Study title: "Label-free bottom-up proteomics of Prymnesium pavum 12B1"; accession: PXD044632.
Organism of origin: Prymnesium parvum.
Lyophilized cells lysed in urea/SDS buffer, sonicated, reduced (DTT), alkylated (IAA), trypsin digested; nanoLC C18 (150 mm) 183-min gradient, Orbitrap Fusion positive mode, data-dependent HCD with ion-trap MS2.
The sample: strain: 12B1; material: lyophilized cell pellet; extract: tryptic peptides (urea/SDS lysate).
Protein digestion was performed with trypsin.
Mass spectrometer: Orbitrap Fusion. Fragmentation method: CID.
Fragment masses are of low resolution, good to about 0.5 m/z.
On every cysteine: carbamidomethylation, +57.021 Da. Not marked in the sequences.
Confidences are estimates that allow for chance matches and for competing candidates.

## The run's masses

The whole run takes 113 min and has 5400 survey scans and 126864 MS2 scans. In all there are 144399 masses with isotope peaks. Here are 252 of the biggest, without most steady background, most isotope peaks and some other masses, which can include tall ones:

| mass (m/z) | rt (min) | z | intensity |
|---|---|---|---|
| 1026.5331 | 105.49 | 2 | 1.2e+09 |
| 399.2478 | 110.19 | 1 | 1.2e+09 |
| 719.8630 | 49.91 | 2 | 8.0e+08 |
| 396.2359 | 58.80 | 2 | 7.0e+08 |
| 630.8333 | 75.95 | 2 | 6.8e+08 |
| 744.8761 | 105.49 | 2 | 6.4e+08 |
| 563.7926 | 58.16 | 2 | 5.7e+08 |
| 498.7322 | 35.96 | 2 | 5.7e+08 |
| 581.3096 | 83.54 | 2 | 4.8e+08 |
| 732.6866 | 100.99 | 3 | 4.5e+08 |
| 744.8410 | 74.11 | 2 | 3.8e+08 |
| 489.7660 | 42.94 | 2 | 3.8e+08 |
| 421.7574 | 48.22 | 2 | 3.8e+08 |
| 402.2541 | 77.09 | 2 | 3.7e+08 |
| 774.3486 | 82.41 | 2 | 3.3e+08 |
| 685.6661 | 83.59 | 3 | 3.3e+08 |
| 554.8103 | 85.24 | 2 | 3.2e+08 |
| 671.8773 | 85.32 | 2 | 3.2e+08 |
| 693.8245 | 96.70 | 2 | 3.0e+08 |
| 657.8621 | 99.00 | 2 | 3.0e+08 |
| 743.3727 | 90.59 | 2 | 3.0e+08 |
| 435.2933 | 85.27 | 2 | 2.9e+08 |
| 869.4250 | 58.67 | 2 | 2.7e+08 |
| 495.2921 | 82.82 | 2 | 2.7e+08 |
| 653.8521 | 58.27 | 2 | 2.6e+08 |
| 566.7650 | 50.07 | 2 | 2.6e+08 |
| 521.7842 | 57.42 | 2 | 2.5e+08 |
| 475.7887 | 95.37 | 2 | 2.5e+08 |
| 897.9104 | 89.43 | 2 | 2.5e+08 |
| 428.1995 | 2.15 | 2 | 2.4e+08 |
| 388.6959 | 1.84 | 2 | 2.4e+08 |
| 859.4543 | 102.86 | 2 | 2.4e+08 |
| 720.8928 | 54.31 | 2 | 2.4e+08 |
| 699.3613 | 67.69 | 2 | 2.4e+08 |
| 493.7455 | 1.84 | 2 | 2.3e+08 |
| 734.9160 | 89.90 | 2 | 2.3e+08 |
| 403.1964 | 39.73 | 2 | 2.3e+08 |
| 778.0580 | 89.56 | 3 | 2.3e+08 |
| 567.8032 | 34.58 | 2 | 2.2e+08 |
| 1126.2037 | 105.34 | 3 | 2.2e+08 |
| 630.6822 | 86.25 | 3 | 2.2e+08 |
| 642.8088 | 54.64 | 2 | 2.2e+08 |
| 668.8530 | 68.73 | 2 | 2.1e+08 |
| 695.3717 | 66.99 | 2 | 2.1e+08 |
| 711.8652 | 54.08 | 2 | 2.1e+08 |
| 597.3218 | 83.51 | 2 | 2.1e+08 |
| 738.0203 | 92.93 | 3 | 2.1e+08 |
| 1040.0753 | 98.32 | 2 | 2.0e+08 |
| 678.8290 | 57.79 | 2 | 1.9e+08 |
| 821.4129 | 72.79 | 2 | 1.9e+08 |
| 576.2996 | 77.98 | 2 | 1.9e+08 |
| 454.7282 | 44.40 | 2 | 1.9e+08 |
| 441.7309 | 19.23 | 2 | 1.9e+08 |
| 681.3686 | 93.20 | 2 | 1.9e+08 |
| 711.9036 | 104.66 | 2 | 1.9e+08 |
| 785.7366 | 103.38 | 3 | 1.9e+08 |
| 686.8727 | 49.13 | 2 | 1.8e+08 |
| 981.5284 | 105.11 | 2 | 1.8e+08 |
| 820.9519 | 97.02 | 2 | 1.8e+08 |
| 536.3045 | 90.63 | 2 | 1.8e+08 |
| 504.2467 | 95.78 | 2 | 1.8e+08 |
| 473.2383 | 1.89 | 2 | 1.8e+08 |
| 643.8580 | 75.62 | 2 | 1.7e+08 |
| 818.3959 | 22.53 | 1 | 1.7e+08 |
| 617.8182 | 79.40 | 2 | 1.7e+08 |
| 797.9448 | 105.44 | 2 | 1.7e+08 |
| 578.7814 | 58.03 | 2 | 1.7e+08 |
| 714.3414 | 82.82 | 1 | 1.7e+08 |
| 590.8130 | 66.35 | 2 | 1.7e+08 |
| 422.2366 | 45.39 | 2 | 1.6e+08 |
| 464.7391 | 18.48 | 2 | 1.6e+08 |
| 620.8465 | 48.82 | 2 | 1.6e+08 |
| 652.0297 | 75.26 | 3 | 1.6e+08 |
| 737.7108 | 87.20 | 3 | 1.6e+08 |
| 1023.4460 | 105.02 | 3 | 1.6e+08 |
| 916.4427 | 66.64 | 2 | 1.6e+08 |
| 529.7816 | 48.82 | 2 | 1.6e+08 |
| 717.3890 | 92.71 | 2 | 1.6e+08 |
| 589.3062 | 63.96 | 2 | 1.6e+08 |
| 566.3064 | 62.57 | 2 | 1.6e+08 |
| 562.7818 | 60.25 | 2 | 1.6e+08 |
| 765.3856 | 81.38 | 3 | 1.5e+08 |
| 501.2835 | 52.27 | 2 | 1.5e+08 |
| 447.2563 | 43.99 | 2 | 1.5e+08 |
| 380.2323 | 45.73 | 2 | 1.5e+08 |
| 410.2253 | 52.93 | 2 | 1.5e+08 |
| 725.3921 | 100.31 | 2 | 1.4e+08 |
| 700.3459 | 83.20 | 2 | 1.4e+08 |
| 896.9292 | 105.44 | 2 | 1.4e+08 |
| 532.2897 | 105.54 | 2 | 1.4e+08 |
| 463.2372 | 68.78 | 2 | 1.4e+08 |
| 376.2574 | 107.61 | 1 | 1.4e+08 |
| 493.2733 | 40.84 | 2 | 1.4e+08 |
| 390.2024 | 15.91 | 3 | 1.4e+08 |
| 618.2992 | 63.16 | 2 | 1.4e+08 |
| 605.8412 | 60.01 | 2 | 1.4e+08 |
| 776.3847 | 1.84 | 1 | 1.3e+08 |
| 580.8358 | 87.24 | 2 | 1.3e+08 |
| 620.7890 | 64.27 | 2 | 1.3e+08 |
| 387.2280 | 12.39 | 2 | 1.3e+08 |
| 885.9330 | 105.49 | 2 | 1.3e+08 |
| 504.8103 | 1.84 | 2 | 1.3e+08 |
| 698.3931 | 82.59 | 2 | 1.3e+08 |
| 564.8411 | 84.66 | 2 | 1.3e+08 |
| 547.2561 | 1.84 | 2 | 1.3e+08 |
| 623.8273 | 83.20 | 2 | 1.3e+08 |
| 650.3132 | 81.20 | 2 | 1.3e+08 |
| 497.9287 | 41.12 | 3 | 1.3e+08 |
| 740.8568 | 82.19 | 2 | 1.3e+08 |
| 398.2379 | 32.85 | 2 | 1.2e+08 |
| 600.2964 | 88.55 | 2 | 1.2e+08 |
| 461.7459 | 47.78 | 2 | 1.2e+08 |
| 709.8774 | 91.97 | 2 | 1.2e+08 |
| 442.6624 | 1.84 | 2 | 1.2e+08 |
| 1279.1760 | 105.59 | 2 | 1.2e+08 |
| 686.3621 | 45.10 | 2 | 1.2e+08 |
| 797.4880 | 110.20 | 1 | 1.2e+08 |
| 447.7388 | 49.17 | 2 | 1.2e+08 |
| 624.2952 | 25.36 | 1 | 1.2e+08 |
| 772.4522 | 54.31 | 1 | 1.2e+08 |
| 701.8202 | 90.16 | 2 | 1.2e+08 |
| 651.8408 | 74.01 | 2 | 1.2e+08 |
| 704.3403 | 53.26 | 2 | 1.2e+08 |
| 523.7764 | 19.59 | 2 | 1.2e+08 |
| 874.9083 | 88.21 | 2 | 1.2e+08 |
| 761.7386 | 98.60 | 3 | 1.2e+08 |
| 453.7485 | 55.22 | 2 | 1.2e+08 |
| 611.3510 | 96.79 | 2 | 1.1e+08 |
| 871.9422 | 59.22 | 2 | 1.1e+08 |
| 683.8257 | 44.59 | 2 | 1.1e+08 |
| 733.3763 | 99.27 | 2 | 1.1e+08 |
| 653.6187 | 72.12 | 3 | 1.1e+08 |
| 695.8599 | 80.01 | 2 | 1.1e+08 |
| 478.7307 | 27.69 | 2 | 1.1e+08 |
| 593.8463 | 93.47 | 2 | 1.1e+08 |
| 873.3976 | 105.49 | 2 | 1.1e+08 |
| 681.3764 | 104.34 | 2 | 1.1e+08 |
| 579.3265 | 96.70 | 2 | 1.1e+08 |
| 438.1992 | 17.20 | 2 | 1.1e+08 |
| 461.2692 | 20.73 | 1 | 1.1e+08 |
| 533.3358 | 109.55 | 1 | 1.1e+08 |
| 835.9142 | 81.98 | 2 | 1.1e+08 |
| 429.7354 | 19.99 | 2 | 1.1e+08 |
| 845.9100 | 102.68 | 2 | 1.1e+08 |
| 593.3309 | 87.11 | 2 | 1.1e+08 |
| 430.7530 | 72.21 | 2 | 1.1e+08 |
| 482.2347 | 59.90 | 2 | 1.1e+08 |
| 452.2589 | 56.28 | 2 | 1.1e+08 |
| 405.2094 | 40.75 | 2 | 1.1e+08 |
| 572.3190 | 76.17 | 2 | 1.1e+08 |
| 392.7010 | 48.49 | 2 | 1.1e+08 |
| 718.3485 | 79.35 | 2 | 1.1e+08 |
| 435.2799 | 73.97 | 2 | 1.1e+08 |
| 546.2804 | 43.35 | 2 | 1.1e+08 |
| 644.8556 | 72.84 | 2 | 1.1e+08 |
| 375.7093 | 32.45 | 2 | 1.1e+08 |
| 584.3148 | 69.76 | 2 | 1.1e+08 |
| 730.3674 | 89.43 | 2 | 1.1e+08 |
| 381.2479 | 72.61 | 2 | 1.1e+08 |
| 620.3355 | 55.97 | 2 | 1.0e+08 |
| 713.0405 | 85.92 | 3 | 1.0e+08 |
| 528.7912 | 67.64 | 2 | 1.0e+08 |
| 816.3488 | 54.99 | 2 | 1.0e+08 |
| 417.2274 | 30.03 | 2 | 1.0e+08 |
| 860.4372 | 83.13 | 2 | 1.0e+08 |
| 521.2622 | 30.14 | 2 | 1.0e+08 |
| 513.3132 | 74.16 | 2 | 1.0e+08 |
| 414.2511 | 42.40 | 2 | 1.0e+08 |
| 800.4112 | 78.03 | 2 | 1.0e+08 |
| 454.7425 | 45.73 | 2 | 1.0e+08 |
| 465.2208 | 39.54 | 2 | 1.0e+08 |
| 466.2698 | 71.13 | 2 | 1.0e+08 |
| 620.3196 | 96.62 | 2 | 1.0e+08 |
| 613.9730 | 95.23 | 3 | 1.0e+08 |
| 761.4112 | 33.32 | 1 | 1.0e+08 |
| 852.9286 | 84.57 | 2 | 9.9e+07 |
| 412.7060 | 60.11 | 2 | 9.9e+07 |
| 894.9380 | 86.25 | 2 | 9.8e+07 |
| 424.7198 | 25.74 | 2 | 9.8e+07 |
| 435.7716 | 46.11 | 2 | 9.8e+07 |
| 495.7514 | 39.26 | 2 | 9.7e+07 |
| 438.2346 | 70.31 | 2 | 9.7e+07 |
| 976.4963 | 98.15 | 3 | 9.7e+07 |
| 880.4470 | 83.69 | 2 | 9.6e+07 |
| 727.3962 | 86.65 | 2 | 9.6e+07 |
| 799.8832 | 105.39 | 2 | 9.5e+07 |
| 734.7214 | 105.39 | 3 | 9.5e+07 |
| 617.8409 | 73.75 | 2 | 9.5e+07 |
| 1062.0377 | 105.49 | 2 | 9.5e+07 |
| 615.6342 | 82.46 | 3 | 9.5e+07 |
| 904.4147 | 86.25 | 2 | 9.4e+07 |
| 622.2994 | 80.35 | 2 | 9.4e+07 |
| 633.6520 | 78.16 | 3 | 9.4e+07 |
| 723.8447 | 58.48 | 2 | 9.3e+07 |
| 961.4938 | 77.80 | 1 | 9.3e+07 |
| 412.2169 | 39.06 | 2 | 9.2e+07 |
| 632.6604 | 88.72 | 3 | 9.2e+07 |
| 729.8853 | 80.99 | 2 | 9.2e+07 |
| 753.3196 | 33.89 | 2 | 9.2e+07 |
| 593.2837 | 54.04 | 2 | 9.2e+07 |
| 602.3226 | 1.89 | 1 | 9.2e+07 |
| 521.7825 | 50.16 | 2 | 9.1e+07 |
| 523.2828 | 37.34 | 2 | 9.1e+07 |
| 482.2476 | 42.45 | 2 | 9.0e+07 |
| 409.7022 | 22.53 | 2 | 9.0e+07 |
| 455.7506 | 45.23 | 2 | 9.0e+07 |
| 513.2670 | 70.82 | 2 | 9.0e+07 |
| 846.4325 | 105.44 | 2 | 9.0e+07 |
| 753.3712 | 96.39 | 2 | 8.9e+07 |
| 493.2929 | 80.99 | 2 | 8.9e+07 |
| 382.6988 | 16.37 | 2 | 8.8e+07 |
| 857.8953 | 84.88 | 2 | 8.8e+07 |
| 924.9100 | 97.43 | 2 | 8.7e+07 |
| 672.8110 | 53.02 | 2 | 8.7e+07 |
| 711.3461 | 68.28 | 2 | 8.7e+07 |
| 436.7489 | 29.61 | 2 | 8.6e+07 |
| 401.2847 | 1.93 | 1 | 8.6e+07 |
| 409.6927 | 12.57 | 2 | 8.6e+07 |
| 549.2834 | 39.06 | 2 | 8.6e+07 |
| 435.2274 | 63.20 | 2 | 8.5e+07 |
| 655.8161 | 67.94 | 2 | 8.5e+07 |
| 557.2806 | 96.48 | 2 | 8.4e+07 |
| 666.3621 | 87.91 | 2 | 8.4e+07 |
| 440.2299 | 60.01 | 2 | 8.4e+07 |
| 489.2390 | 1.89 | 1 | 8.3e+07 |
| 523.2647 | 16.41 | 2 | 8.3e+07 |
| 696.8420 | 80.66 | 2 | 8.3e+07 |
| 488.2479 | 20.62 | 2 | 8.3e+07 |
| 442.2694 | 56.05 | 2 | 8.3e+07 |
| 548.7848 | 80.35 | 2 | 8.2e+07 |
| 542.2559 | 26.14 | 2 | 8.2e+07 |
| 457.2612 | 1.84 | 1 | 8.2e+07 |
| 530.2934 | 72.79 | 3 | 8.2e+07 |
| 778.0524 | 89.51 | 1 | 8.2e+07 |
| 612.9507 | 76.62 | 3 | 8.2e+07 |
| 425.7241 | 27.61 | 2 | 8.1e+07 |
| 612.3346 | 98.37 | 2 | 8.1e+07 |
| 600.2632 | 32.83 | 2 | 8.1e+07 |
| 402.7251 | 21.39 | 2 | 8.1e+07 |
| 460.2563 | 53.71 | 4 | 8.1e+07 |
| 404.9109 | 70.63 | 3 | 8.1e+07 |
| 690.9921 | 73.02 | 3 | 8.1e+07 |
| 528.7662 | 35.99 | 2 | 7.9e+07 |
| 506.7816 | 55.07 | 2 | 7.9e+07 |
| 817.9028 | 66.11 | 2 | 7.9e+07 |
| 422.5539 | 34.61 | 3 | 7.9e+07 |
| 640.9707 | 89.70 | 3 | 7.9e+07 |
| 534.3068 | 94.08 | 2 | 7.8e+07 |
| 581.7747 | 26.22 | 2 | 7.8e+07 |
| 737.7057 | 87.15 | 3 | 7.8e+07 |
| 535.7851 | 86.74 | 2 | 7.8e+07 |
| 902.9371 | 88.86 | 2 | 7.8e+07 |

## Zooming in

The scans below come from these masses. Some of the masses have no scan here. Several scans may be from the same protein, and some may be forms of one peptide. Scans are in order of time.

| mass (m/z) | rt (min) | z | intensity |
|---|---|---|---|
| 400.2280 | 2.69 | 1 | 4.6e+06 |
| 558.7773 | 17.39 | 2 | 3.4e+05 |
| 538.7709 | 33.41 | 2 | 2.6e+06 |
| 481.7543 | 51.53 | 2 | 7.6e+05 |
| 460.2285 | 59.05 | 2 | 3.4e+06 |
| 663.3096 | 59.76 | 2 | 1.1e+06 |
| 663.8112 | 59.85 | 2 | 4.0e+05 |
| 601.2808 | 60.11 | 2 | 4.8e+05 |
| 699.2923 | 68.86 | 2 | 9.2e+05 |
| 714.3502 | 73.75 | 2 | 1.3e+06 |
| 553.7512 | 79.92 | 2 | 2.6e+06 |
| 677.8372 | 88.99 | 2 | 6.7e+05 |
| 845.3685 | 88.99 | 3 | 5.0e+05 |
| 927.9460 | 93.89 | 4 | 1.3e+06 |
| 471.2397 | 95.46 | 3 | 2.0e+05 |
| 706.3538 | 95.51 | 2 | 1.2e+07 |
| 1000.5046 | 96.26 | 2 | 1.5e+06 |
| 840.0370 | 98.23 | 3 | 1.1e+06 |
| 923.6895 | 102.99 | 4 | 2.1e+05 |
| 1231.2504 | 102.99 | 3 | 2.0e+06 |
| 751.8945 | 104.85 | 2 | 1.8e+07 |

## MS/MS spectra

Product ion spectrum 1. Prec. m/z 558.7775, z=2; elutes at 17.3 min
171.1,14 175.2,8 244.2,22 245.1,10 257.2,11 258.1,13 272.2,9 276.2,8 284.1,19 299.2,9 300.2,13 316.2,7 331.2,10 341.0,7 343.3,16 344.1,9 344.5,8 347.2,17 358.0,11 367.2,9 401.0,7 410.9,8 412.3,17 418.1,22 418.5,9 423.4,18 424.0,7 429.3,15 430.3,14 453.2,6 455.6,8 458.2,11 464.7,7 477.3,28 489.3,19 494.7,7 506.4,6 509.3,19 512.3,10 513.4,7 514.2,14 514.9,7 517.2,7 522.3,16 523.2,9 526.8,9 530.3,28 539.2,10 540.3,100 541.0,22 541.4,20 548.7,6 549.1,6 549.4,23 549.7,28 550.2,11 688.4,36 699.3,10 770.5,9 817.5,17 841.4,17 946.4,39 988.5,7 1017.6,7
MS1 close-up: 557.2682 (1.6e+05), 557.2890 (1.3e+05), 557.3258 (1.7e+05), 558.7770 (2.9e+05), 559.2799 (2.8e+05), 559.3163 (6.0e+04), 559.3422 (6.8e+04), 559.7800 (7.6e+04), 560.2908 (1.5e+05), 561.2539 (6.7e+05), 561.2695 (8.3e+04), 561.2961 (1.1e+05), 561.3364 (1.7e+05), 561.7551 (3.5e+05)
Peptide call: VAEEQAAAAEK (almost certain)
Fragment assignments:
y2: 276.2
y3: 347.2
y4: 418.1
y5: 489.3
y7: 688.4
y8: 817.5
y9: 946.4
y10++: 509.3
b2: 171.1
b3: 300.2
b4: 429.3
b7: 699.3
b8: 770.5
b9: 841.4
y9-H2O++: 464.7
b5-H2O: 539.2
b5-NH3: 540.3
a3: 272.2
parent-H2O++: 549.7

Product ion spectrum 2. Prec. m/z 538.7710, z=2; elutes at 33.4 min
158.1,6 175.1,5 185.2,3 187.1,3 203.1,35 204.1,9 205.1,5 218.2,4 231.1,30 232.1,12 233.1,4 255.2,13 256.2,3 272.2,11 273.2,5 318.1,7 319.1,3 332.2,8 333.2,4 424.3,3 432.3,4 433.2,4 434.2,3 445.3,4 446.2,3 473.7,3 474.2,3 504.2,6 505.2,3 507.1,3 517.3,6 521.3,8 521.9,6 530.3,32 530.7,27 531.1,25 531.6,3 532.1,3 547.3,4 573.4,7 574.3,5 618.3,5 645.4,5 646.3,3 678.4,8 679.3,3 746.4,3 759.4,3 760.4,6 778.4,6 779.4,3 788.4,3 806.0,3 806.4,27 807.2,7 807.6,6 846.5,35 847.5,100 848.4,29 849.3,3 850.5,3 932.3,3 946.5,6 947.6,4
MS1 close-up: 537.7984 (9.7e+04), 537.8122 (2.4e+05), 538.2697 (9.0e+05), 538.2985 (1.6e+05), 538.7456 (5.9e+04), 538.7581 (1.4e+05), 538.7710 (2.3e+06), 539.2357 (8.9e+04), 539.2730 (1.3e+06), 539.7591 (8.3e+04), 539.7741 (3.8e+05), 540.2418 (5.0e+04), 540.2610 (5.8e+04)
Peptide call: MVSDAQLNAK (almost certain)
Fragment assignments:
y2: 218.2
y3: 332.2
y4: 445.3
y5: 573.4
y7: 759.4
y8: 846.5
b2: 231.1
b3: 318.1
b4: 433.2
b5: 504.2
a2: 203.1
parent-NH3++: 530.7

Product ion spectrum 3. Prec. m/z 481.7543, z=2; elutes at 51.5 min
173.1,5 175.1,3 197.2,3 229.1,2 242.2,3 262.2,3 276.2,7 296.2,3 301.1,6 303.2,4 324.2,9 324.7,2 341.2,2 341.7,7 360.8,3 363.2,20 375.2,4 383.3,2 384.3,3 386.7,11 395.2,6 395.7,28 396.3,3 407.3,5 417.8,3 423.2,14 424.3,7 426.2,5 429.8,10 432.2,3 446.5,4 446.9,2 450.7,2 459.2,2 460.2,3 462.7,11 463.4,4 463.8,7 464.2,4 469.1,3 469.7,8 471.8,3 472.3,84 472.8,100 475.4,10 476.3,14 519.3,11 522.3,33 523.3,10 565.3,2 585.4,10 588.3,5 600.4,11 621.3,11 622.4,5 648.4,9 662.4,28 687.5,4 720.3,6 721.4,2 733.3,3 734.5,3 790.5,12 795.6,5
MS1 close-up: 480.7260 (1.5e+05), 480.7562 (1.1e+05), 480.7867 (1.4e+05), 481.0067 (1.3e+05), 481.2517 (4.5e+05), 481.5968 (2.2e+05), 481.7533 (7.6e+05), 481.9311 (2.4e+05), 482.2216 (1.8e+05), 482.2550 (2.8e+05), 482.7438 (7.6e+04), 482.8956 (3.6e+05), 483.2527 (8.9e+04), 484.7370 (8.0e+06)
Peptide call: TAQWLSTR (almost certain)
Fragment assignments:
y1: 175.1
y2: 276.2
y3: 363.2
y4: 476.3
y5: 662.4
y6: 790.5
y6++: 395.7
b2: 173.1
b3: 301.1
b5: 600.4
y6-H2O++: 386.7
parent-H2O++: 472.8

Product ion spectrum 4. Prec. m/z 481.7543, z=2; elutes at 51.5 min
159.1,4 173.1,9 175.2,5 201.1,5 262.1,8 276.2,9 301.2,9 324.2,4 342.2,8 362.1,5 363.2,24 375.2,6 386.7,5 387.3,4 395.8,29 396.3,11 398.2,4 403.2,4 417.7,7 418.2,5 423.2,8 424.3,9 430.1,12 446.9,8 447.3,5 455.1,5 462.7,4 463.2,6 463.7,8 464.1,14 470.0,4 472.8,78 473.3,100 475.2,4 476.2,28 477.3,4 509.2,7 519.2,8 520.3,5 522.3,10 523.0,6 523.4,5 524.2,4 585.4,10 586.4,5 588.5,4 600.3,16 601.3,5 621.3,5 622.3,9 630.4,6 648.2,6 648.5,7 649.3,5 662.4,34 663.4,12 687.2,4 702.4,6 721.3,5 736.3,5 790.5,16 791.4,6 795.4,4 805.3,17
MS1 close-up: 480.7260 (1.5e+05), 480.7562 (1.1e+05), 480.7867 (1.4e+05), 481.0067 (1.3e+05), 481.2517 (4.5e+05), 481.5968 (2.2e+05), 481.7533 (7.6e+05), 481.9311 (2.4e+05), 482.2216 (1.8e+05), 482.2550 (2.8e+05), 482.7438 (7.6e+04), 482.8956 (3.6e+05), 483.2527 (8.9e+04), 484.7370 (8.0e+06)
The same precursor as scan 3 and at about the same time. The peaks in common include scan 3's b5, y1, y2, y3, y4, y5, y6 and y6++.
Peptide call: TAQWLSTR (almost certain)
Fragment assignments:
y1: 175.2
y2: 276.2
y3: 363.2
y4: 476.2
y5: 662.4
y6: 790.5
y6++: 395.8
b2: 173.1
b3: 301.2
b5: 600.3
parent-H2O++: 472.8
Imm-W: 159.1
y4 13C: 477.3
b5 13C: 601.3
y5 13C: 663.4
y6 13C: 791.4

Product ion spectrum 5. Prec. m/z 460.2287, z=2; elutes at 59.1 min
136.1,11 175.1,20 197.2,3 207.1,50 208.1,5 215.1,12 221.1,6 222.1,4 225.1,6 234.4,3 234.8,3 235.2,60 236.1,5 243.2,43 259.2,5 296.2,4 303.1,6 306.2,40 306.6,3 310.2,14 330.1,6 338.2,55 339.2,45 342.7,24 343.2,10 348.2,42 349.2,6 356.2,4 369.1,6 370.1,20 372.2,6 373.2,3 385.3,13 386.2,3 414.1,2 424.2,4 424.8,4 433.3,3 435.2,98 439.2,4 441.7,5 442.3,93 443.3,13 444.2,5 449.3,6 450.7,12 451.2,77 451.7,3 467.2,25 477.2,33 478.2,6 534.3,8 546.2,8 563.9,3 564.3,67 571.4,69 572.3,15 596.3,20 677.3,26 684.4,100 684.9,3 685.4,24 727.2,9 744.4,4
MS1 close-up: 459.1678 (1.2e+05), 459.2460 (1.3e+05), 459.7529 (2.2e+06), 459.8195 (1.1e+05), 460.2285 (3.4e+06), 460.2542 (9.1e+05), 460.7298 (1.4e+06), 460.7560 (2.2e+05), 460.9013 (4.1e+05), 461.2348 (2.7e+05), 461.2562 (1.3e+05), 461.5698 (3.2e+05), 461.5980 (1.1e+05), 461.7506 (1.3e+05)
Peptide call: unknown

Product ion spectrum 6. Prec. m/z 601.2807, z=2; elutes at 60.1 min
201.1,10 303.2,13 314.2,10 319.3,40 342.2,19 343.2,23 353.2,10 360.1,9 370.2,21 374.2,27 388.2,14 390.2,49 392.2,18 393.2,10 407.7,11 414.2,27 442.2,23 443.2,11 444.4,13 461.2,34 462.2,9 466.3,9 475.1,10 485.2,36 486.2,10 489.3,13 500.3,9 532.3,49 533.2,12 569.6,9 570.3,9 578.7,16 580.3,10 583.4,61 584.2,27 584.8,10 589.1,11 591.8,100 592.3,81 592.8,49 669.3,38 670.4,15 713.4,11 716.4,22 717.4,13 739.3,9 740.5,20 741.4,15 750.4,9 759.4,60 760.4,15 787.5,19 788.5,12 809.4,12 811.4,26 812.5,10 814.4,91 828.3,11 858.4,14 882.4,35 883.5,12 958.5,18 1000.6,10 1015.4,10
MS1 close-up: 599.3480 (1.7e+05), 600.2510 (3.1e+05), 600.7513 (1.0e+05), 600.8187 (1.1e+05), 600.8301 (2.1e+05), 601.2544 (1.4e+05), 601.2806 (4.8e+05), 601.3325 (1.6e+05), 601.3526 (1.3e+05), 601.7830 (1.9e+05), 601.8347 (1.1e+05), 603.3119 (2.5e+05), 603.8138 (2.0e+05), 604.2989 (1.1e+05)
Peptide call: WGGSPLDDAQR (almost certain)
Fragment assignments:
y2: 303.2
y3: 374.2
y4: 489.3
y7: 814.4
y7++: 407.7
y9: 958.5
y10: 1015.4
b4: 388.2
b5: 485.2
b7: 713.4
b8: 828.3
b4-H2O: 370.2
b6-H2O: 580.3
a4: 360.1
parent-H2O++: 591.8
b5 13C: 486.2

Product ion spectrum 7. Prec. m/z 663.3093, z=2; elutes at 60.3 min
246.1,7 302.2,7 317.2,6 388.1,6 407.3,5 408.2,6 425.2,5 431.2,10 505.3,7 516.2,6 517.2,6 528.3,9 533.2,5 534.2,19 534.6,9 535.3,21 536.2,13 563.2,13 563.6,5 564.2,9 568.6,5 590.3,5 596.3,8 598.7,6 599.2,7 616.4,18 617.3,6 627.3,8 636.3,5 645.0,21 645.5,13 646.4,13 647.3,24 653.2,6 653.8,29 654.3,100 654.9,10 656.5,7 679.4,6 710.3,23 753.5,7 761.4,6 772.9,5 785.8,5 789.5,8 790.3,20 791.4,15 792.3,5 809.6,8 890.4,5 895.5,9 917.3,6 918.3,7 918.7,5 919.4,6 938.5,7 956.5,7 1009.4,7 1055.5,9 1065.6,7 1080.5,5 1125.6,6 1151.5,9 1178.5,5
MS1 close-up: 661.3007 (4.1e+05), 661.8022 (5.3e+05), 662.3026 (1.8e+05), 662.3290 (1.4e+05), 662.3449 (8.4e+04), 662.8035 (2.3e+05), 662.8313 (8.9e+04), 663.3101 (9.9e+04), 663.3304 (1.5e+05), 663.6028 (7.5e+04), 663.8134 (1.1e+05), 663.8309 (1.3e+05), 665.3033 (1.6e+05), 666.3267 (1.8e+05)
Peptide call: AETETFMQAAAR (almost certain)
Fragment assignments:
y2: 246.1
y3: 317.2
y4: 388.1
y5: 516.2
y6: 647.3
y8: 895.5
y10: 1125.6
y10++: 563.2
b3: 302.2
b4: 431.2
b6: 679.4
b8: 938.5
b9: 1009.4
b10: 1080.5
b11: 1151.5
parent-H2O++: 654.3

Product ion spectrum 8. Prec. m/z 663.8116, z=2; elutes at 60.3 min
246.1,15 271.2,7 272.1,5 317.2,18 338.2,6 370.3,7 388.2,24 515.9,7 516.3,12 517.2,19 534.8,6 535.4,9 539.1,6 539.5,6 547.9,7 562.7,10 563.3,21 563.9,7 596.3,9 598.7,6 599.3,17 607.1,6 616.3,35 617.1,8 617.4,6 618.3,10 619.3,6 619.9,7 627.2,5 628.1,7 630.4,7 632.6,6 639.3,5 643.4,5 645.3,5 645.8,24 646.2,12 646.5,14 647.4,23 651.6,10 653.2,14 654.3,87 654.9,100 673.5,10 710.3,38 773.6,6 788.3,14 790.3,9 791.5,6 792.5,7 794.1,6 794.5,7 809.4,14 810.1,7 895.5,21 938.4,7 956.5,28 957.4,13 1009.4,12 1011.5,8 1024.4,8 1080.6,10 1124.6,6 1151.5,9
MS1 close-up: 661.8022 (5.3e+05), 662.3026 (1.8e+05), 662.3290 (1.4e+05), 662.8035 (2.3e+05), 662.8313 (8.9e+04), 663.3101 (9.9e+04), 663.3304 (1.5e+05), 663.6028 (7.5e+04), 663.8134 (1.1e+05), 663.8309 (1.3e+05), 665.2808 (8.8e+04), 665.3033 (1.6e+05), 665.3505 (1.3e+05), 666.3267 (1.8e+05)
Peptide call: AETETFMQAAAR at M+1 (almost certain)
Fragment assignments:
y2: 246.1
y3: 317.2
y4: 388.2
y5: 516.3
y6: 647.4
y7: 794.5
y8: 895.5
y9: 1024.4
y10++: 563.3
b8: 938.4
b9: 1009.4
b10: 1080.6
b11: 1151.5
y4-H2O: 370.3
y6-NH3: 630.4
parent-H2O++: 654.3

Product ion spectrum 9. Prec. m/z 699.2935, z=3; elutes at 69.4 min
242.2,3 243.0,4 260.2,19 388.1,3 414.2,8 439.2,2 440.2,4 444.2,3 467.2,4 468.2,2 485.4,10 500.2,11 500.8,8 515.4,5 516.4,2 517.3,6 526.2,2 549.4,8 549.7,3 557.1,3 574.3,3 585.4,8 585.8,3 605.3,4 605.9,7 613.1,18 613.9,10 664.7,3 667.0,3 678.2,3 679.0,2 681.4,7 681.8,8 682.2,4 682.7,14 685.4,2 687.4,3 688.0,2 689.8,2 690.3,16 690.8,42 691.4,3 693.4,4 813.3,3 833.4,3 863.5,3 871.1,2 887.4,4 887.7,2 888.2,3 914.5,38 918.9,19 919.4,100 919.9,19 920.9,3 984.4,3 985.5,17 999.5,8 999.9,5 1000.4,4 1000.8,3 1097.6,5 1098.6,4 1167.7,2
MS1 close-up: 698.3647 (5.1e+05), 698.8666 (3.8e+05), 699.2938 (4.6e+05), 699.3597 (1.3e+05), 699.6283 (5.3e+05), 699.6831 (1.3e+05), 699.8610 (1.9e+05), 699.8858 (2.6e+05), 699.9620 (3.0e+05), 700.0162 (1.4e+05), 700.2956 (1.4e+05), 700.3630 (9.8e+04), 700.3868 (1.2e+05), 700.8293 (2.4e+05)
Peptide call: no confident match

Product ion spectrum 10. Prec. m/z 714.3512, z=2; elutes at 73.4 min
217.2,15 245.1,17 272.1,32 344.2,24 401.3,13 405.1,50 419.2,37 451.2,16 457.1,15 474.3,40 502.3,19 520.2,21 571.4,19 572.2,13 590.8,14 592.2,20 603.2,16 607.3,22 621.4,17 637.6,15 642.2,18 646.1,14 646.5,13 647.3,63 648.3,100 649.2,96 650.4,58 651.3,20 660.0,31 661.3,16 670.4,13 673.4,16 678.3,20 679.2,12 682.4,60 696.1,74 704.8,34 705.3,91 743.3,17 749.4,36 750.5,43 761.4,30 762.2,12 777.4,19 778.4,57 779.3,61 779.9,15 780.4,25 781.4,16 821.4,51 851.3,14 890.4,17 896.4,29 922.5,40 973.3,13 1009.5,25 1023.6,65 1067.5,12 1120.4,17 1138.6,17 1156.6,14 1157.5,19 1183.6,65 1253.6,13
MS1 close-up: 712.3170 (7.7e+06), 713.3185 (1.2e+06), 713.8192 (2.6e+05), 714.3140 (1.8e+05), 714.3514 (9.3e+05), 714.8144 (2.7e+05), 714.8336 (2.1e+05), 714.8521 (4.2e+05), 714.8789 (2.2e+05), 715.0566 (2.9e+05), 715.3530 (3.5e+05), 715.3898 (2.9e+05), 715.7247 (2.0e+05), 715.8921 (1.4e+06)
Peptide call: PFCTTAM(+15.99)TTLLR (almost certain)
Fragment assignments:
y3: 401.3
y4: 502.3
y6: 750.5
y7: 821.4
y8: 922.5
y9: 1023.6
y10: 1183.6
y10++: 592.2
b2: 245.1
b3: 405.1
b5: 607.3
b6: 678.3
b11: 1253.6
b9-H2O: 1009.5
a2: 217.2
parent-H2O++: 705.3

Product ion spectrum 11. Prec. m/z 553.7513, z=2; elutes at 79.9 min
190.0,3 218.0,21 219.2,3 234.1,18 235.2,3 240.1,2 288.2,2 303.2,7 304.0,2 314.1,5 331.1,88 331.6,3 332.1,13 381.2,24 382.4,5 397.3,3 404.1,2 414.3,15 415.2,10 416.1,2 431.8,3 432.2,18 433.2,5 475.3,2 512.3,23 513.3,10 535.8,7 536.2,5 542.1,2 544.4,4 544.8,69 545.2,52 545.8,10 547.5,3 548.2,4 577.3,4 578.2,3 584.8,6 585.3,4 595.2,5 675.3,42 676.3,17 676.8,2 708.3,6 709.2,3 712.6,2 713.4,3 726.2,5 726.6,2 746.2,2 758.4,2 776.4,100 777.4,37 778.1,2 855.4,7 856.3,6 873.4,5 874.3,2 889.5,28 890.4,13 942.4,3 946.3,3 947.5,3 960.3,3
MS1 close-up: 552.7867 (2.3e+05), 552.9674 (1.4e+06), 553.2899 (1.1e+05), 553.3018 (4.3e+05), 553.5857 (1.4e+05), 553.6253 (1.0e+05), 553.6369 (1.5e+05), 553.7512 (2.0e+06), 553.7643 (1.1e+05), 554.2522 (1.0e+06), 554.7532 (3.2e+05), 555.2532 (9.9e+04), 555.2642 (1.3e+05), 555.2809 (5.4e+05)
Peptide call: CGLTYMFSK (almost certain)
Fragment assignments:
y2: 234.1
y3: 381.2
y4: 512.3
y5: 675.3
y6: 776.4
y7: 889.5
b2: 218.0
b3: 331.1
b4: 432.2
b5: 595.2
b6: 726.2
b7: 873.4
b8: 960.3
y6-H2O: 758.4
b4-H2O: 414.3
b5-H2O: 577.3
b6-H2O: 708.3
b7-H2O: 855.4
b8-H2O: 942.4
a2: 190.0
a3: 303.2
parent-H2O++: 544.8
y3 13C: 382.4
b4 13C: 433.2
y4 13C: 513.3
y5 13C: 676.3
b6-H2O 13C: 709.2
y6 13C: 777.4
b7 13C: 874.3
y7 13C: 890.4

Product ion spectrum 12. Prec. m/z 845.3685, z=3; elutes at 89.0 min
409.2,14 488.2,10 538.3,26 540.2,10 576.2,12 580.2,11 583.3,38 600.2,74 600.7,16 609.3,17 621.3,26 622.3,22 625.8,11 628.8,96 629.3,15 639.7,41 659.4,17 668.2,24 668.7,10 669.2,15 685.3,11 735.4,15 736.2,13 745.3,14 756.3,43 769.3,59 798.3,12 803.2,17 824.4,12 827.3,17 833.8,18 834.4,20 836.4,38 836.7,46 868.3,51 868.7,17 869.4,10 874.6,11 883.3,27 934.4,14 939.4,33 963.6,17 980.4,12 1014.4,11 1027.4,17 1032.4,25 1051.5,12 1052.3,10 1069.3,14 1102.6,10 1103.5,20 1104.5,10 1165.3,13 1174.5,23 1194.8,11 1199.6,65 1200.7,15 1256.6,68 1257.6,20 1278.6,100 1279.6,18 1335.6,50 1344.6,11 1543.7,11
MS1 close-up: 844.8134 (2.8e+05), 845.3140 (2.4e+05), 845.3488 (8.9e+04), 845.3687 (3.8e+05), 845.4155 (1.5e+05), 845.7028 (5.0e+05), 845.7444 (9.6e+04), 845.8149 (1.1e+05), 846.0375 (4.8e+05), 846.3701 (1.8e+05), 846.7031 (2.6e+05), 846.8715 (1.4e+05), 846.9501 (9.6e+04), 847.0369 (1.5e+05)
Peptide call: M(+15.99)LEGHYVM(+15.99)DGIGPYAVCAEDFK (almost certain)
Fragment assignments:
y3: 409.2
y4: 538.3
y5: 609.3
y6: 769.3
y7: 868.3
y8: 939.4
y9: 1102.6
y10: 1199.6
y11: 1256.6
y11++: 628.8
y12++: 685.3
b10++: 583.3
b11: 1278.6
b11++: 639.7
b12: 1335.6
b12++: 668.2
b14++: 798.3
b15++: 834.4
b16++: 883.3
b17++: 963.6
b21++: 1194.8
b12-H2O++: 659.4
b16-H2O++: 874.6
y10 13C: 1200.7
y11 13C: 1257.6
b11 13C: 1279.6

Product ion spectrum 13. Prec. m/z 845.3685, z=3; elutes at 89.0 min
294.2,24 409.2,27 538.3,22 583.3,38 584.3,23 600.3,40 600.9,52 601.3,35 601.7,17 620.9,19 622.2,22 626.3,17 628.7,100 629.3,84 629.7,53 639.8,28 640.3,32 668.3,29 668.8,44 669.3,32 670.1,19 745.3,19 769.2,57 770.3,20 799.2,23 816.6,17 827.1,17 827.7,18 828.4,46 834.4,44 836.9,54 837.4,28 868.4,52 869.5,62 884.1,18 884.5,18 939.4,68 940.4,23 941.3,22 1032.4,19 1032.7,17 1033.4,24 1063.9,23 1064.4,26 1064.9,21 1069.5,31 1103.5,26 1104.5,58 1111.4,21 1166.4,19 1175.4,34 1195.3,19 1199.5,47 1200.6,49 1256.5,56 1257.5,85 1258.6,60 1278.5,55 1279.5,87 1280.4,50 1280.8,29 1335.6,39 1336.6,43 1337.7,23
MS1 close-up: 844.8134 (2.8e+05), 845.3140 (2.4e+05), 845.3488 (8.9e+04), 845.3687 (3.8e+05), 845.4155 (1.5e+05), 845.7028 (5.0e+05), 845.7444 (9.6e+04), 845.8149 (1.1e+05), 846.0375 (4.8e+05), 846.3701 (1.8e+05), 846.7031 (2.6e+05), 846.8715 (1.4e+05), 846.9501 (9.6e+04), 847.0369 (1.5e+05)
Same precursor as scan 12 and at about the same time. Recurring here: that scan's y3, y4, y6, y7, y8, y10, y11 and y11++.
Peptide call: M(+15.99)LEGHYVM(+15.99)DGIGPYAVCAEDFK (highly likely)
Fragment assignments:
y2: 294.2
y3: 409.2
y4: 538.3
y6: 769.2
y7: 868.4
y8: 939.4
y10: 1199.5
y10++: 600.3
y11: 1256.5
y11++: 628.7
b10++: 583.3
b11: 1278.5
b11++: 640.3
b12: 1335.6
b12++: 668.3
b15++: 834.4
b7-H2O: 828.4
b19++ or y19-H2O++: 1063.9
y6 13C: 770.3
y8 13C: 940.4

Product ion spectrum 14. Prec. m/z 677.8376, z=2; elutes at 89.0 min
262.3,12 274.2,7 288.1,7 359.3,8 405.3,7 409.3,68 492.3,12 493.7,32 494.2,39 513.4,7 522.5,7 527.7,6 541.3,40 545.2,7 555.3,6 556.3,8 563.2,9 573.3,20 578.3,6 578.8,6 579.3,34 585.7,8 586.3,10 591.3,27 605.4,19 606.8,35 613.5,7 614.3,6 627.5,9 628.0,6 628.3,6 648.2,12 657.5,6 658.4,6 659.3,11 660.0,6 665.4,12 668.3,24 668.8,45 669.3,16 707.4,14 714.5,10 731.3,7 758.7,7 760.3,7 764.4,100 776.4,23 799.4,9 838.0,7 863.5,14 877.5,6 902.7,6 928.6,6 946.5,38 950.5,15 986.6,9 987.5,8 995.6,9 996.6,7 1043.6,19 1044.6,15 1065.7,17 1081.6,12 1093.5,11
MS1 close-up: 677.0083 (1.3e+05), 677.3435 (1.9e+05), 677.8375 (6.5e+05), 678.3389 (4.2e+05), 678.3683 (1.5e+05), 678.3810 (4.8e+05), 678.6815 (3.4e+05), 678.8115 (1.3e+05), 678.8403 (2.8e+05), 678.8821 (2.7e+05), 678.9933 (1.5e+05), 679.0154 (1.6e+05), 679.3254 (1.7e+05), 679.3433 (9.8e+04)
Peptide call: AAFDSVGQGIFSR (almost certain)
Fragment assignments:
y3: 409.3
y4: 522.5
y5: 579.3
y6: 707.4
y7: 764.4
y8: 863.5
y9: 950.5
y10: 1065.7
y11++: 606.8
b4: 405.3
b5: 492.3
b6: 591.3
b7: 648.2
b8: 776.4
b10: 946.5
b11: 1093.5
b6-H2O: 573.3
b10-H2O: 928.6
y2 or a3: 262.3
parent-H2O++: 668.8

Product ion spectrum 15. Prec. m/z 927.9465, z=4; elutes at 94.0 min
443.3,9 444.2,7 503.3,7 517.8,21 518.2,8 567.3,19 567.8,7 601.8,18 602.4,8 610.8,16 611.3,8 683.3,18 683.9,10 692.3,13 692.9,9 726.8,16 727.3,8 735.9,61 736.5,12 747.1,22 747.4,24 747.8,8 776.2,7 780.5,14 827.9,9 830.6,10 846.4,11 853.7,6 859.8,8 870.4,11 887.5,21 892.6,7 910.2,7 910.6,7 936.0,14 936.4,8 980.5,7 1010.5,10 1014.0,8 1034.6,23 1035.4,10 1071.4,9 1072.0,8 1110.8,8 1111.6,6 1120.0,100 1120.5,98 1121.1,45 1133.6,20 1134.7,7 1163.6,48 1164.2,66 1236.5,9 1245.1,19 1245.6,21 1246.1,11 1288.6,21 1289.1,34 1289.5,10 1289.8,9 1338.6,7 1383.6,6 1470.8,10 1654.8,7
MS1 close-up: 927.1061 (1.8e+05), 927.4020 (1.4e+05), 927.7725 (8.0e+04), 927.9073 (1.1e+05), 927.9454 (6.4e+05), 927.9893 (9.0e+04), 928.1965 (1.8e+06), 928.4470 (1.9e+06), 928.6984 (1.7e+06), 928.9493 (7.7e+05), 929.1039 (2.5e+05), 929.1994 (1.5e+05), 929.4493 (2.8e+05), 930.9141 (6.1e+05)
Peptide call: QRPVYDGAFVSYSPDGVTDVPLEVHGTYTDGAPAK (highly likely)
Fragment assignments:
y5: 443.3
y10: 980.5
y16++: 827.9
y18++: 936.0
y20++: 1014.0
y21++: 1072.0
y22++: 1120.0
y22+++: 747.4
y23++: 1163.6
y24++: 1245.1
y24+++: 830.6
y25++: 1289.1
y25+++: 859.8
y26++: 1338.6
y26+++: 892.6
b8: 887.5
b9: 1034.6
b9++: 517.8
b10: 1133.6
b10++: 567.3
b11++: 610.8
b12: 1383.6
b12++: 692.3
b13: 1470.8
b13++: 735.9
b25+++: 910.6
b8-NH3 or b16++: 870.4
b9 13C: 1035.4
b10 13C: 1134.7

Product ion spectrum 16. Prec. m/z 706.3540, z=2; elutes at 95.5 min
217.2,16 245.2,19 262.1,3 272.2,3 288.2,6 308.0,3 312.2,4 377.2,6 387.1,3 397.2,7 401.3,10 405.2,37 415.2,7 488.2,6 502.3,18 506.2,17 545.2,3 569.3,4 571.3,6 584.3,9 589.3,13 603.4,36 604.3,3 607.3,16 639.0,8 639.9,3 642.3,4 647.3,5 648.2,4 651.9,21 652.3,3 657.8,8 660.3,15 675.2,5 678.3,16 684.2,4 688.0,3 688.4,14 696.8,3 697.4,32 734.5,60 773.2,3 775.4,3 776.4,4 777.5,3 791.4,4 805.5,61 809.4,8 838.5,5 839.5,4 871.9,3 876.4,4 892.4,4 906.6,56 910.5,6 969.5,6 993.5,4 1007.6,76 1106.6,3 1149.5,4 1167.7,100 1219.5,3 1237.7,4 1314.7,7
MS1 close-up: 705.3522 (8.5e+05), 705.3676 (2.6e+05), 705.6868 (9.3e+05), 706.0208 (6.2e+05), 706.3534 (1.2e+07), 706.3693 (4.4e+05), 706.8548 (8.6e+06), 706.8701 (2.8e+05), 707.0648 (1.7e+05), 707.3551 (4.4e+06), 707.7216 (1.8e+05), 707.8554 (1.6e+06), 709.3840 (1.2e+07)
Compared with scan 10, this peptide measures about 15.99 Da lighter. Shared peaks include scan 10's b2, b3, b5, b6, y3 and y4. Shifted by that mass: that scan's b11 to 1237.7, y6 to 734.5, y7 to 805.5, y8 to 906.6, y9 to 1007.6.
Peptide call: PFCTTAMTTLLR (almost certain)
Fragment assignments:
y2: 288.2
y3: 401.3
y4: 502.3
y5: 603.4
y6: 734.5
y7: 805.5
y8: 906.6
y9: 1007.6
y10: 1167.7
y10++: 584.3
y11: 1314.7
y11++: 657.8
b2: 245.2
b3: 405.2
b4: 506.2
b5: 607.3
b6: 678.3
b7: 809.4
b8: 910.5
b11: 1237.7
y10-H2O: 1149.5
b3-H2O: 387.1
b4-H2O: 488.2
b5-H2O: 589.3
b6-H2O: 660.3
b7-H2O: 791.4
b8-H2O: 892.4
b9-H2O: 993.5
b10-H2O: 1106.6
b11-H2O: 1219.5
a2: 217.2
a3: 377.2
parent-H2O++: 697.4
y5 13C: 604.3

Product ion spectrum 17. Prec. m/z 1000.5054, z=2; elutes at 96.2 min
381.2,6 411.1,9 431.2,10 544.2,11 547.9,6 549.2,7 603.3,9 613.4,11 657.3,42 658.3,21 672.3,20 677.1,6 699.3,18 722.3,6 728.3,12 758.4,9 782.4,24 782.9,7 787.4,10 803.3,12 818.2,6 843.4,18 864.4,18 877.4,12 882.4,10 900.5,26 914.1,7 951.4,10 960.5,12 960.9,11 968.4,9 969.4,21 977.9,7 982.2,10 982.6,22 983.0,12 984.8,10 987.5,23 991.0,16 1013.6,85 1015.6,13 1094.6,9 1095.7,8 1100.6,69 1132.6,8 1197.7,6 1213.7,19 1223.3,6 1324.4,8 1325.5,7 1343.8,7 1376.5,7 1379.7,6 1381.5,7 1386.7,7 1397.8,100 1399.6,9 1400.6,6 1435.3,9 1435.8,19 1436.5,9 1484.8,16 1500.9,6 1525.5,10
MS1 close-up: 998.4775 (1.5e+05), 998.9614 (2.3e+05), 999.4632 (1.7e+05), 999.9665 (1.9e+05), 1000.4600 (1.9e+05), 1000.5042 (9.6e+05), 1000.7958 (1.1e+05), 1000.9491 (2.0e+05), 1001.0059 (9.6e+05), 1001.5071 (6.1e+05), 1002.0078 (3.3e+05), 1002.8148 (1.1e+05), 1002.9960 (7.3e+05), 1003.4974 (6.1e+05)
Peptide call: EAIDSSPSLSPLMQLQQR (almost certain)
Fragment assignments:
y3: 431.2
y4: 544.2
y5: 672.3
y6: 803.3
y8: 1013.6
y9: 1100.6
y10: 1213.7
y12: 1397.8
y12++: 699.3
y13: 1484.8
b6: 603.3
b8: 787.4
b10: 987.5
b12: 1197.7
y12-H2O: 1379.7
b4-H2O: 411.1
b9-H2O: 882.4
b10-H2O: 969.4
b9 or y16++: 900.5

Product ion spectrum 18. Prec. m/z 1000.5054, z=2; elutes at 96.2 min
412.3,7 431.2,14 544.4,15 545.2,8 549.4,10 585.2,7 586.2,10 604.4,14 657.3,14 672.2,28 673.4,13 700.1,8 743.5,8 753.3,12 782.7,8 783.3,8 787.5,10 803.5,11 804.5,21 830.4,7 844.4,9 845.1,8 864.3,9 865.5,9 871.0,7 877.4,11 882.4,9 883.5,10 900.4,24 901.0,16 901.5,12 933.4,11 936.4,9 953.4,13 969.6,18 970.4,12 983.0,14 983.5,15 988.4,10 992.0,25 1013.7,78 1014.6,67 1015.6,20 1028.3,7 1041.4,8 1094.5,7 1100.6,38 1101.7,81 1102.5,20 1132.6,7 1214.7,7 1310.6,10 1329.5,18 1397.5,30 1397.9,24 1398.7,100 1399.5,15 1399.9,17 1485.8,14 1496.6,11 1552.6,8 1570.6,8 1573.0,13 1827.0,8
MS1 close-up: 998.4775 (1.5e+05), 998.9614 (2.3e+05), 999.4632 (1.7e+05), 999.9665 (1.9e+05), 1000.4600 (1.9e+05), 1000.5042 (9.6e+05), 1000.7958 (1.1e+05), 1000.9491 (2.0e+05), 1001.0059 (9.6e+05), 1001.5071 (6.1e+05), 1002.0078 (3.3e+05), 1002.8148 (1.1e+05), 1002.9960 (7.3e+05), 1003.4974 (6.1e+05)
Same precursor as scan 17 and at about the same time. The peaks in common include scan 17's b8, y3, y4, y6, y8, y9 and y12.
Peptide call: EAIDSSPSLSPLMQLQQR (almost certain)
Fragment assignments:
y3: 431.2
y4: 544.4
y6: 803.5
y8: 1013.7
y9: 1100.6
y12: 1397.5
b8: 787.5
b9: 900.4
b6-H2O: 585.2
b9-H2O: 882.4
b13-H2O: 1310.6
y5 or a7: 672.2

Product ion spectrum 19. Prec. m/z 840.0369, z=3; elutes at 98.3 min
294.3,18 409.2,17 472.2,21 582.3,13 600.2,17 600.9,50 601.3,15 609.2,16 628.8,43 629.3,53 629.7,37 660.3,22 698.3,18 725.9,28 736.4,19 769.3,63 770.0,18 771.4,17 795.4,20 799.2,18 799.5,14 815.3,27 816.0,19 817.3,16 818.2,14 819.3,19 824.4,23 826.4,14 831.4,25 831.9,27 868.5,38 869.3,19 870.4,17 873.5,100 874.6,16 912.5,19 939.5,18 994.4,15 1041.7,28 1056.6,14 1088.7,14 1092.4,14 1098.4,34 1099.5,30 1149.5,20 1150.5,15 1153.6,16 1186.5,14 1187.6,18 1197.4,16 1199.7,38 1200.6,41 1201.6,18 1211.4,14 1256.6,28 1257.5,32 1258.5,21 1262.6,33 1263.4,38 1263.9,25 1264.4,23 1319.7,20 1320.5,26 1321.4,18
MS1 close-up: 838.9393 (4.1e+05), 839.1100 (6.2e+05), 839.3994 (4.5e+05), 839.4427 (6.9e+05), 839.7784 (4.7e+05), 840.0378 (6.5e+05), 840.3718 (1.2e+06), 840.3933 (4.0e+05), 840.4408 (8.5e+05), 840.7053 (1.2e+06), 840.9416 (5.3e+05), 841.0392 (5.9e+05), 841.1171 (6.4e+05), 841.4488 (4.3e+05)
Compared with scan 12, this peptide measures about 15.99 Da lighter. Recurring here: scan 12's y3, y5, y6, y7, y8, y10, y11 and y11++. Shifted by that mass, divided by the ion's charge: that scan's b11 to 1262.6, b12 to 1319.7, b12++ to 660.3, b21++ to 1186.5.
Peptide call: MLEGHYVM(+15.99)DGIGPYAVCAEDFK (more likely than not); M(+15.99)LEGHYVMDGIGPYAVCAEDFK (less likely)
Fragment assignments (first sequence):
y2: 294.3
y3: 409.2
y5: 609.2
y6: 769.3
y7: 868.5
y8: 939.5
y10: 1199.7
y10++: 600.2
y11: 1256.6
y11++: 628.8
y14++: 771.4
b9: 1092.4
b10: 1149.5
b11: 1262.6
b12: 1319.7
b12++: 660.3
b21++: 1186.5
y7 13C: 869.3
b10 13C: 1150.5

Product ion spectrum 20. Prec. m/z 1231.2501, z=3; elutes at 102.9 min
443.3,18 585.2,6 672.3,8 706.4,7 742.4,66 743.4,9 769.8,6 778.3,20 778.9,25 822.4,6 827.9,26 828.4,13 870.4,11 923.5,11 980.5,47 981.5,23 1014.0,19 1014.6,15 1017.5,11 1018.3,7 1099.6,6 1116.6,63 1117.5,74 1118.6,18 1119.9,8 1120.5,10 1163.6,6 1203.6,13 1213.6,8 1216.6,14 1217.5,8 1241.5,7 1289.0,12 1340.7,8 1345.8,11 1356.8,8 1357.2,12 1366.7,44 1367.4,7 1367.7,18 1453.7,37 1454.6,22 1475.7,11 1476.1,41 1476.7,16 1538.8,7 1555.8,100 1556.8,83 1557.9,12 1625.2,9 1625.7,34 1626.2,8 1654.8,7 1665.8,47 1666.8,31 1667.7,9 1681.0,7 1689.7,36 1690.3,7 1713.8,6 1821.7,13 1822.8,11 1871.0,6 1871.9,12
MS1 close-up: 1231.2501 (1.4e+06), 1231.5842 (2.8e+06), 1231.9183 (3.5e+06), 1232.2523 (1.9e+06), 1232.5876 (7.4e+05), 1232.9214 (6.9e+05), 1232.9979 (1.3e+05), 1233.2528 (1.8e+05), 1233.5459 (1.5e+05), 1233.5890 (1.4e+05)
Compared with scan 15, the neutral mass is about 17.03 Da lighter. The peaks in common include that scan's y5, y10, y16++, y20++, y22++, y23++ and y25++. Shifted by that mass: that scan's b8 to 870.4, b9 to 1017.5, b10 to 1116.6, b12 to 1366.7, b13 to 1453.7.
Peptide call: (-17.03)-QRPVYDGAFVSYSPDGVTDVPLEVHGTYTDGAPAK (almost certain)
Fragment assignments:
y5: 443.3
y8: 822.4
y9: 923.5
y10: 980.5
y11: 1117.5
y12: 1216.6
y13: 1345.8
y15: 1555.8
y15++: 778.3
y16: 1654.8
y16++: 827.9
y18: 1871.0
y20++: 1014.0
y22++: 1119.9
y23++: 1163.6
y25++: 1289.0
y29++: 1476.1
b6: 742.4
b8: 870.4
b9: 1017.5
b10: 1116.6
b11: 1203.6
b12: 1366.7
b13: 1453.7
b15: 1665.8
b17: 1821.7
b25++: 1356.8
b30++: 1625.7
b32++: 1689.7
y15-NH3: 1538.8
b6 13C: 743.4
y10 13C: 981.5
b9 13C: 1018.3
y11 13C: 1118.6
y12 13C: 1217.5
b13 13C: 1454.6
y15 13C: 1556.8
b15 13C: 1666.8
b17 13C: 1822.8

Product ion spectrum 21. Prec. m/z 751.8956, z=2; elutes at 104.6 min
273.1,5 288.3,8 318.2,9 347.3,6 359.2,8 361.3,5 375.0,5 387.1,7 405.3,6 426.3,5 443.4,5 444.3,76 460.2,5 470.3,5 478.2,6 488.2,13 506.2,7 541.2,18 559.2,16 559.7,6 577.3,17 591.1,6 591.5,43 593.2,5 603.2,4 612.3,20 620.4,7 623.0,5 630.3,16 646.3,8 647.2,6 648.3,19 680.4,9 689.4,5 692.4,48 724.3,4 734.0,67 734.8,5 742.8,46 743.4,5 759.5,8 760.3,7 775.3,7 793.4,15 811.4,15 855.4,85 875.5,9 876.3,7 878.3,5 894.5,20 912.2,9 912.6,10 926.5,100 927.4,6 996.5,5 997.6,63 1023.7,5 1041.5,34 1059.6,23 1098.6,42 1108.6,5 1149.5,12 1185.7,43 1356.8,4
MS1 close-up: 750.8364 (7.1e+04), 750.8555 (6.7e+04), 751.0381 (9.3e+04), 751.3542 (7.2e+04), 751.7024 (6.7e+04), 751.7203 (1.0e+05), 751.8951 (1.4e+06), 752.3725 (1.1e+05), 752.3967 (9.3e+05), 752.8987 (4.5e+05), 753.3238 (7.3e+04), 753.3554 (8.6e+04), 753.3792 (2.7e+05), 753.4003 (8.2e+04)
Peptide call: FGLSTAAYTFPSLK (almost certain)
Fragment assignments:
y3: 347.3
y4: 444.3
y5: 591.5
y6: 692.4
y7: 855.4
y8: 926.5
y9: 997.6
y10: 1098.6
y11: 1185.7
b3: 318.2
b4: 405.3
b5: 506.2
b6: 577.3
b7: 648.3
b8: 811.4
b9: 912.6
b10: 1059.6
b13: 1356.8
y4-H2O: 426.3
b4-H2O: 387.1
b5-H2O: 488.2
b6-H2O: 559.2
b7-H2O: 630.3
b8-H2O: 793.4
b9-H2O: 894.5
b10-H2O: 1041.5
a5: 478.2
a7: 620.4
parent-H2O++: 742.8
y8 13C: 927.4

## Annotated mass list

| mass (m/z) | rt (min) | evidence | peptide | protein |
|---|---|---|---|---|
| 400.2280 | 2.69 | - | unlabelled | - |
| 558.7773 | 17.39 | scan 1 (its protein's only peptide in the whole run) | VAEEQAAAAEK | Suppressor of forked domain-containing protein (A0AB34IND0) (rests on one peptide) |
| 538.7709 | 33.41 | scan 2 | MVSDAQLNAK | Eukaryotic translation initiation factor 3 subunit E (A0AB34JUI7) |
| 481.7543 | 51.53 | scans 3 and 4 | TAQWLSTR | Glutathione transferase (A0AB34JT40) |
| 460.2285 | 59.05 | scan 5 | unlabelled | - |
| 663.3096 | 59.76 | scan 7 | AETETFMQAAAR | Uncharacterized protein (A0AB34ITT5) |
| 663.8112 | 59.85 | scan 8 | AETETFMQAAAR at M+1 | Uncharacterized protein (A0AB34ITT5) |
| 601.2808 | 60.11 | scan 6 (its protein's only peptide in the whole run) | WGGSPLDDAQR | Protein kinase domain-containing protein (A0AB34K8E3) (rests on one peptide) |
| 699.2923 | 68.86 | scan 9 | unlabelled | - |
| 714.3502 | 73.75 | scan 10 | PFCTTAM(+15.99)TTLLR | Altered inheritance of mitochondria protein 24, mitochondrial (A0AB34J9F1) |
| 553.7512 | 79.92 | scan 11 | CGLTYMFSK | Ubiquitin-like domain-containing protein (A0AB34IEJ0) |
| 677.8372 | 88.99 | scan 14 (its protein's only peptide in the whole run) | AAFDSVGQGIFSR | Glycosyltransferase 61 catalytic domain-containing protein (A0AB34IJ47) (rests on one peptide) |
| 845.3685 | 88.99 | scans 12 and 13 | M(+15.99)LEGHYVM(+15.99)DGIGPYAVCAEDFK | Altered inheritance of mitochondria protein 24, mitochondrial (A0AB34J9F1) |
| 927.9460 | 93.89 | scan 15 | QRPVYDGAFVSYSPDGVTDVPLEVHGTYTDGAPAK | Altered inheritance of mitochondria protein 24, mitochondrial (A0AB34J9F1) |
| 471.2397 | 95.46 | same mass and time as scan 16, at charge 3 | PFCTTAMTTLLR | Altered inheritance of mitochondria protein 24, mitochondrial (A0AB34J9F1) |
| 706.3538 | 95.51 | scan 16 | PFCTTAMTTLLR | Altered inheritance of mitochondria protein 24, mitochondrial (A0AB34J9F1) |
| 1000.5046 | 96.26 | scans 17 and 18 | EAIDSSPSLSPLMQLQQR | Eukaryotic translation initiation factor 3 subunit E (A0AB34JUI7) |
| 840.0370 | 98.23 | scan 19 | MLEGHYVM(+15.99)DGIGPYAVCAEDFK (site uncertain) | Altered inheritance of mitochondria protein 24, mitochondrial (A0AB34J9F1) |
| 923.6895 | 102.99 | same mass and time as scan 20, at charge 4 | (-17.03)-QRPVYDGAFVSYSPDGVTDVPLEVHGTYTDGAPAK | Altered inheritance of mitochondria protein 24, mitochondrial (A0AB34J9F1) |
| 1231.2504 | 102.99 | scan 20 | (-17.03)-QRPVYDGAFVSYSPDGVTDVPLEVHGTYTDGAPAK | Altered inheritance of mitochondria protein 24, mitochondrial (A0AB34J9F1) |
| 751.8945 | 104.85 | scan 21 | FGLSTAAYTFPSLK | Altered inheritance of mitochondria protein 24, mitochondrial (A0AB34J9F1) |

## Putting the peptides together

- Scans 2, 17 and 18: 2 peptides of Eukaryotic translation initiation factor 3 subunit E (AB1Y20_020195, A0AB34JUI7). These scans cover residues 196-213 and 372-381 of its 435 residues.
- Scans 10, 12, 13, 15, 16, 19, 20 and 21: 4 peptides of Altered inheritance of mitochondria protein 24, mitochondrial (AB1Y20_002566, A0AB34J9F1). These scans cover residues 2-13, 48-69, 103-137 and 142-155 of its 197 residues.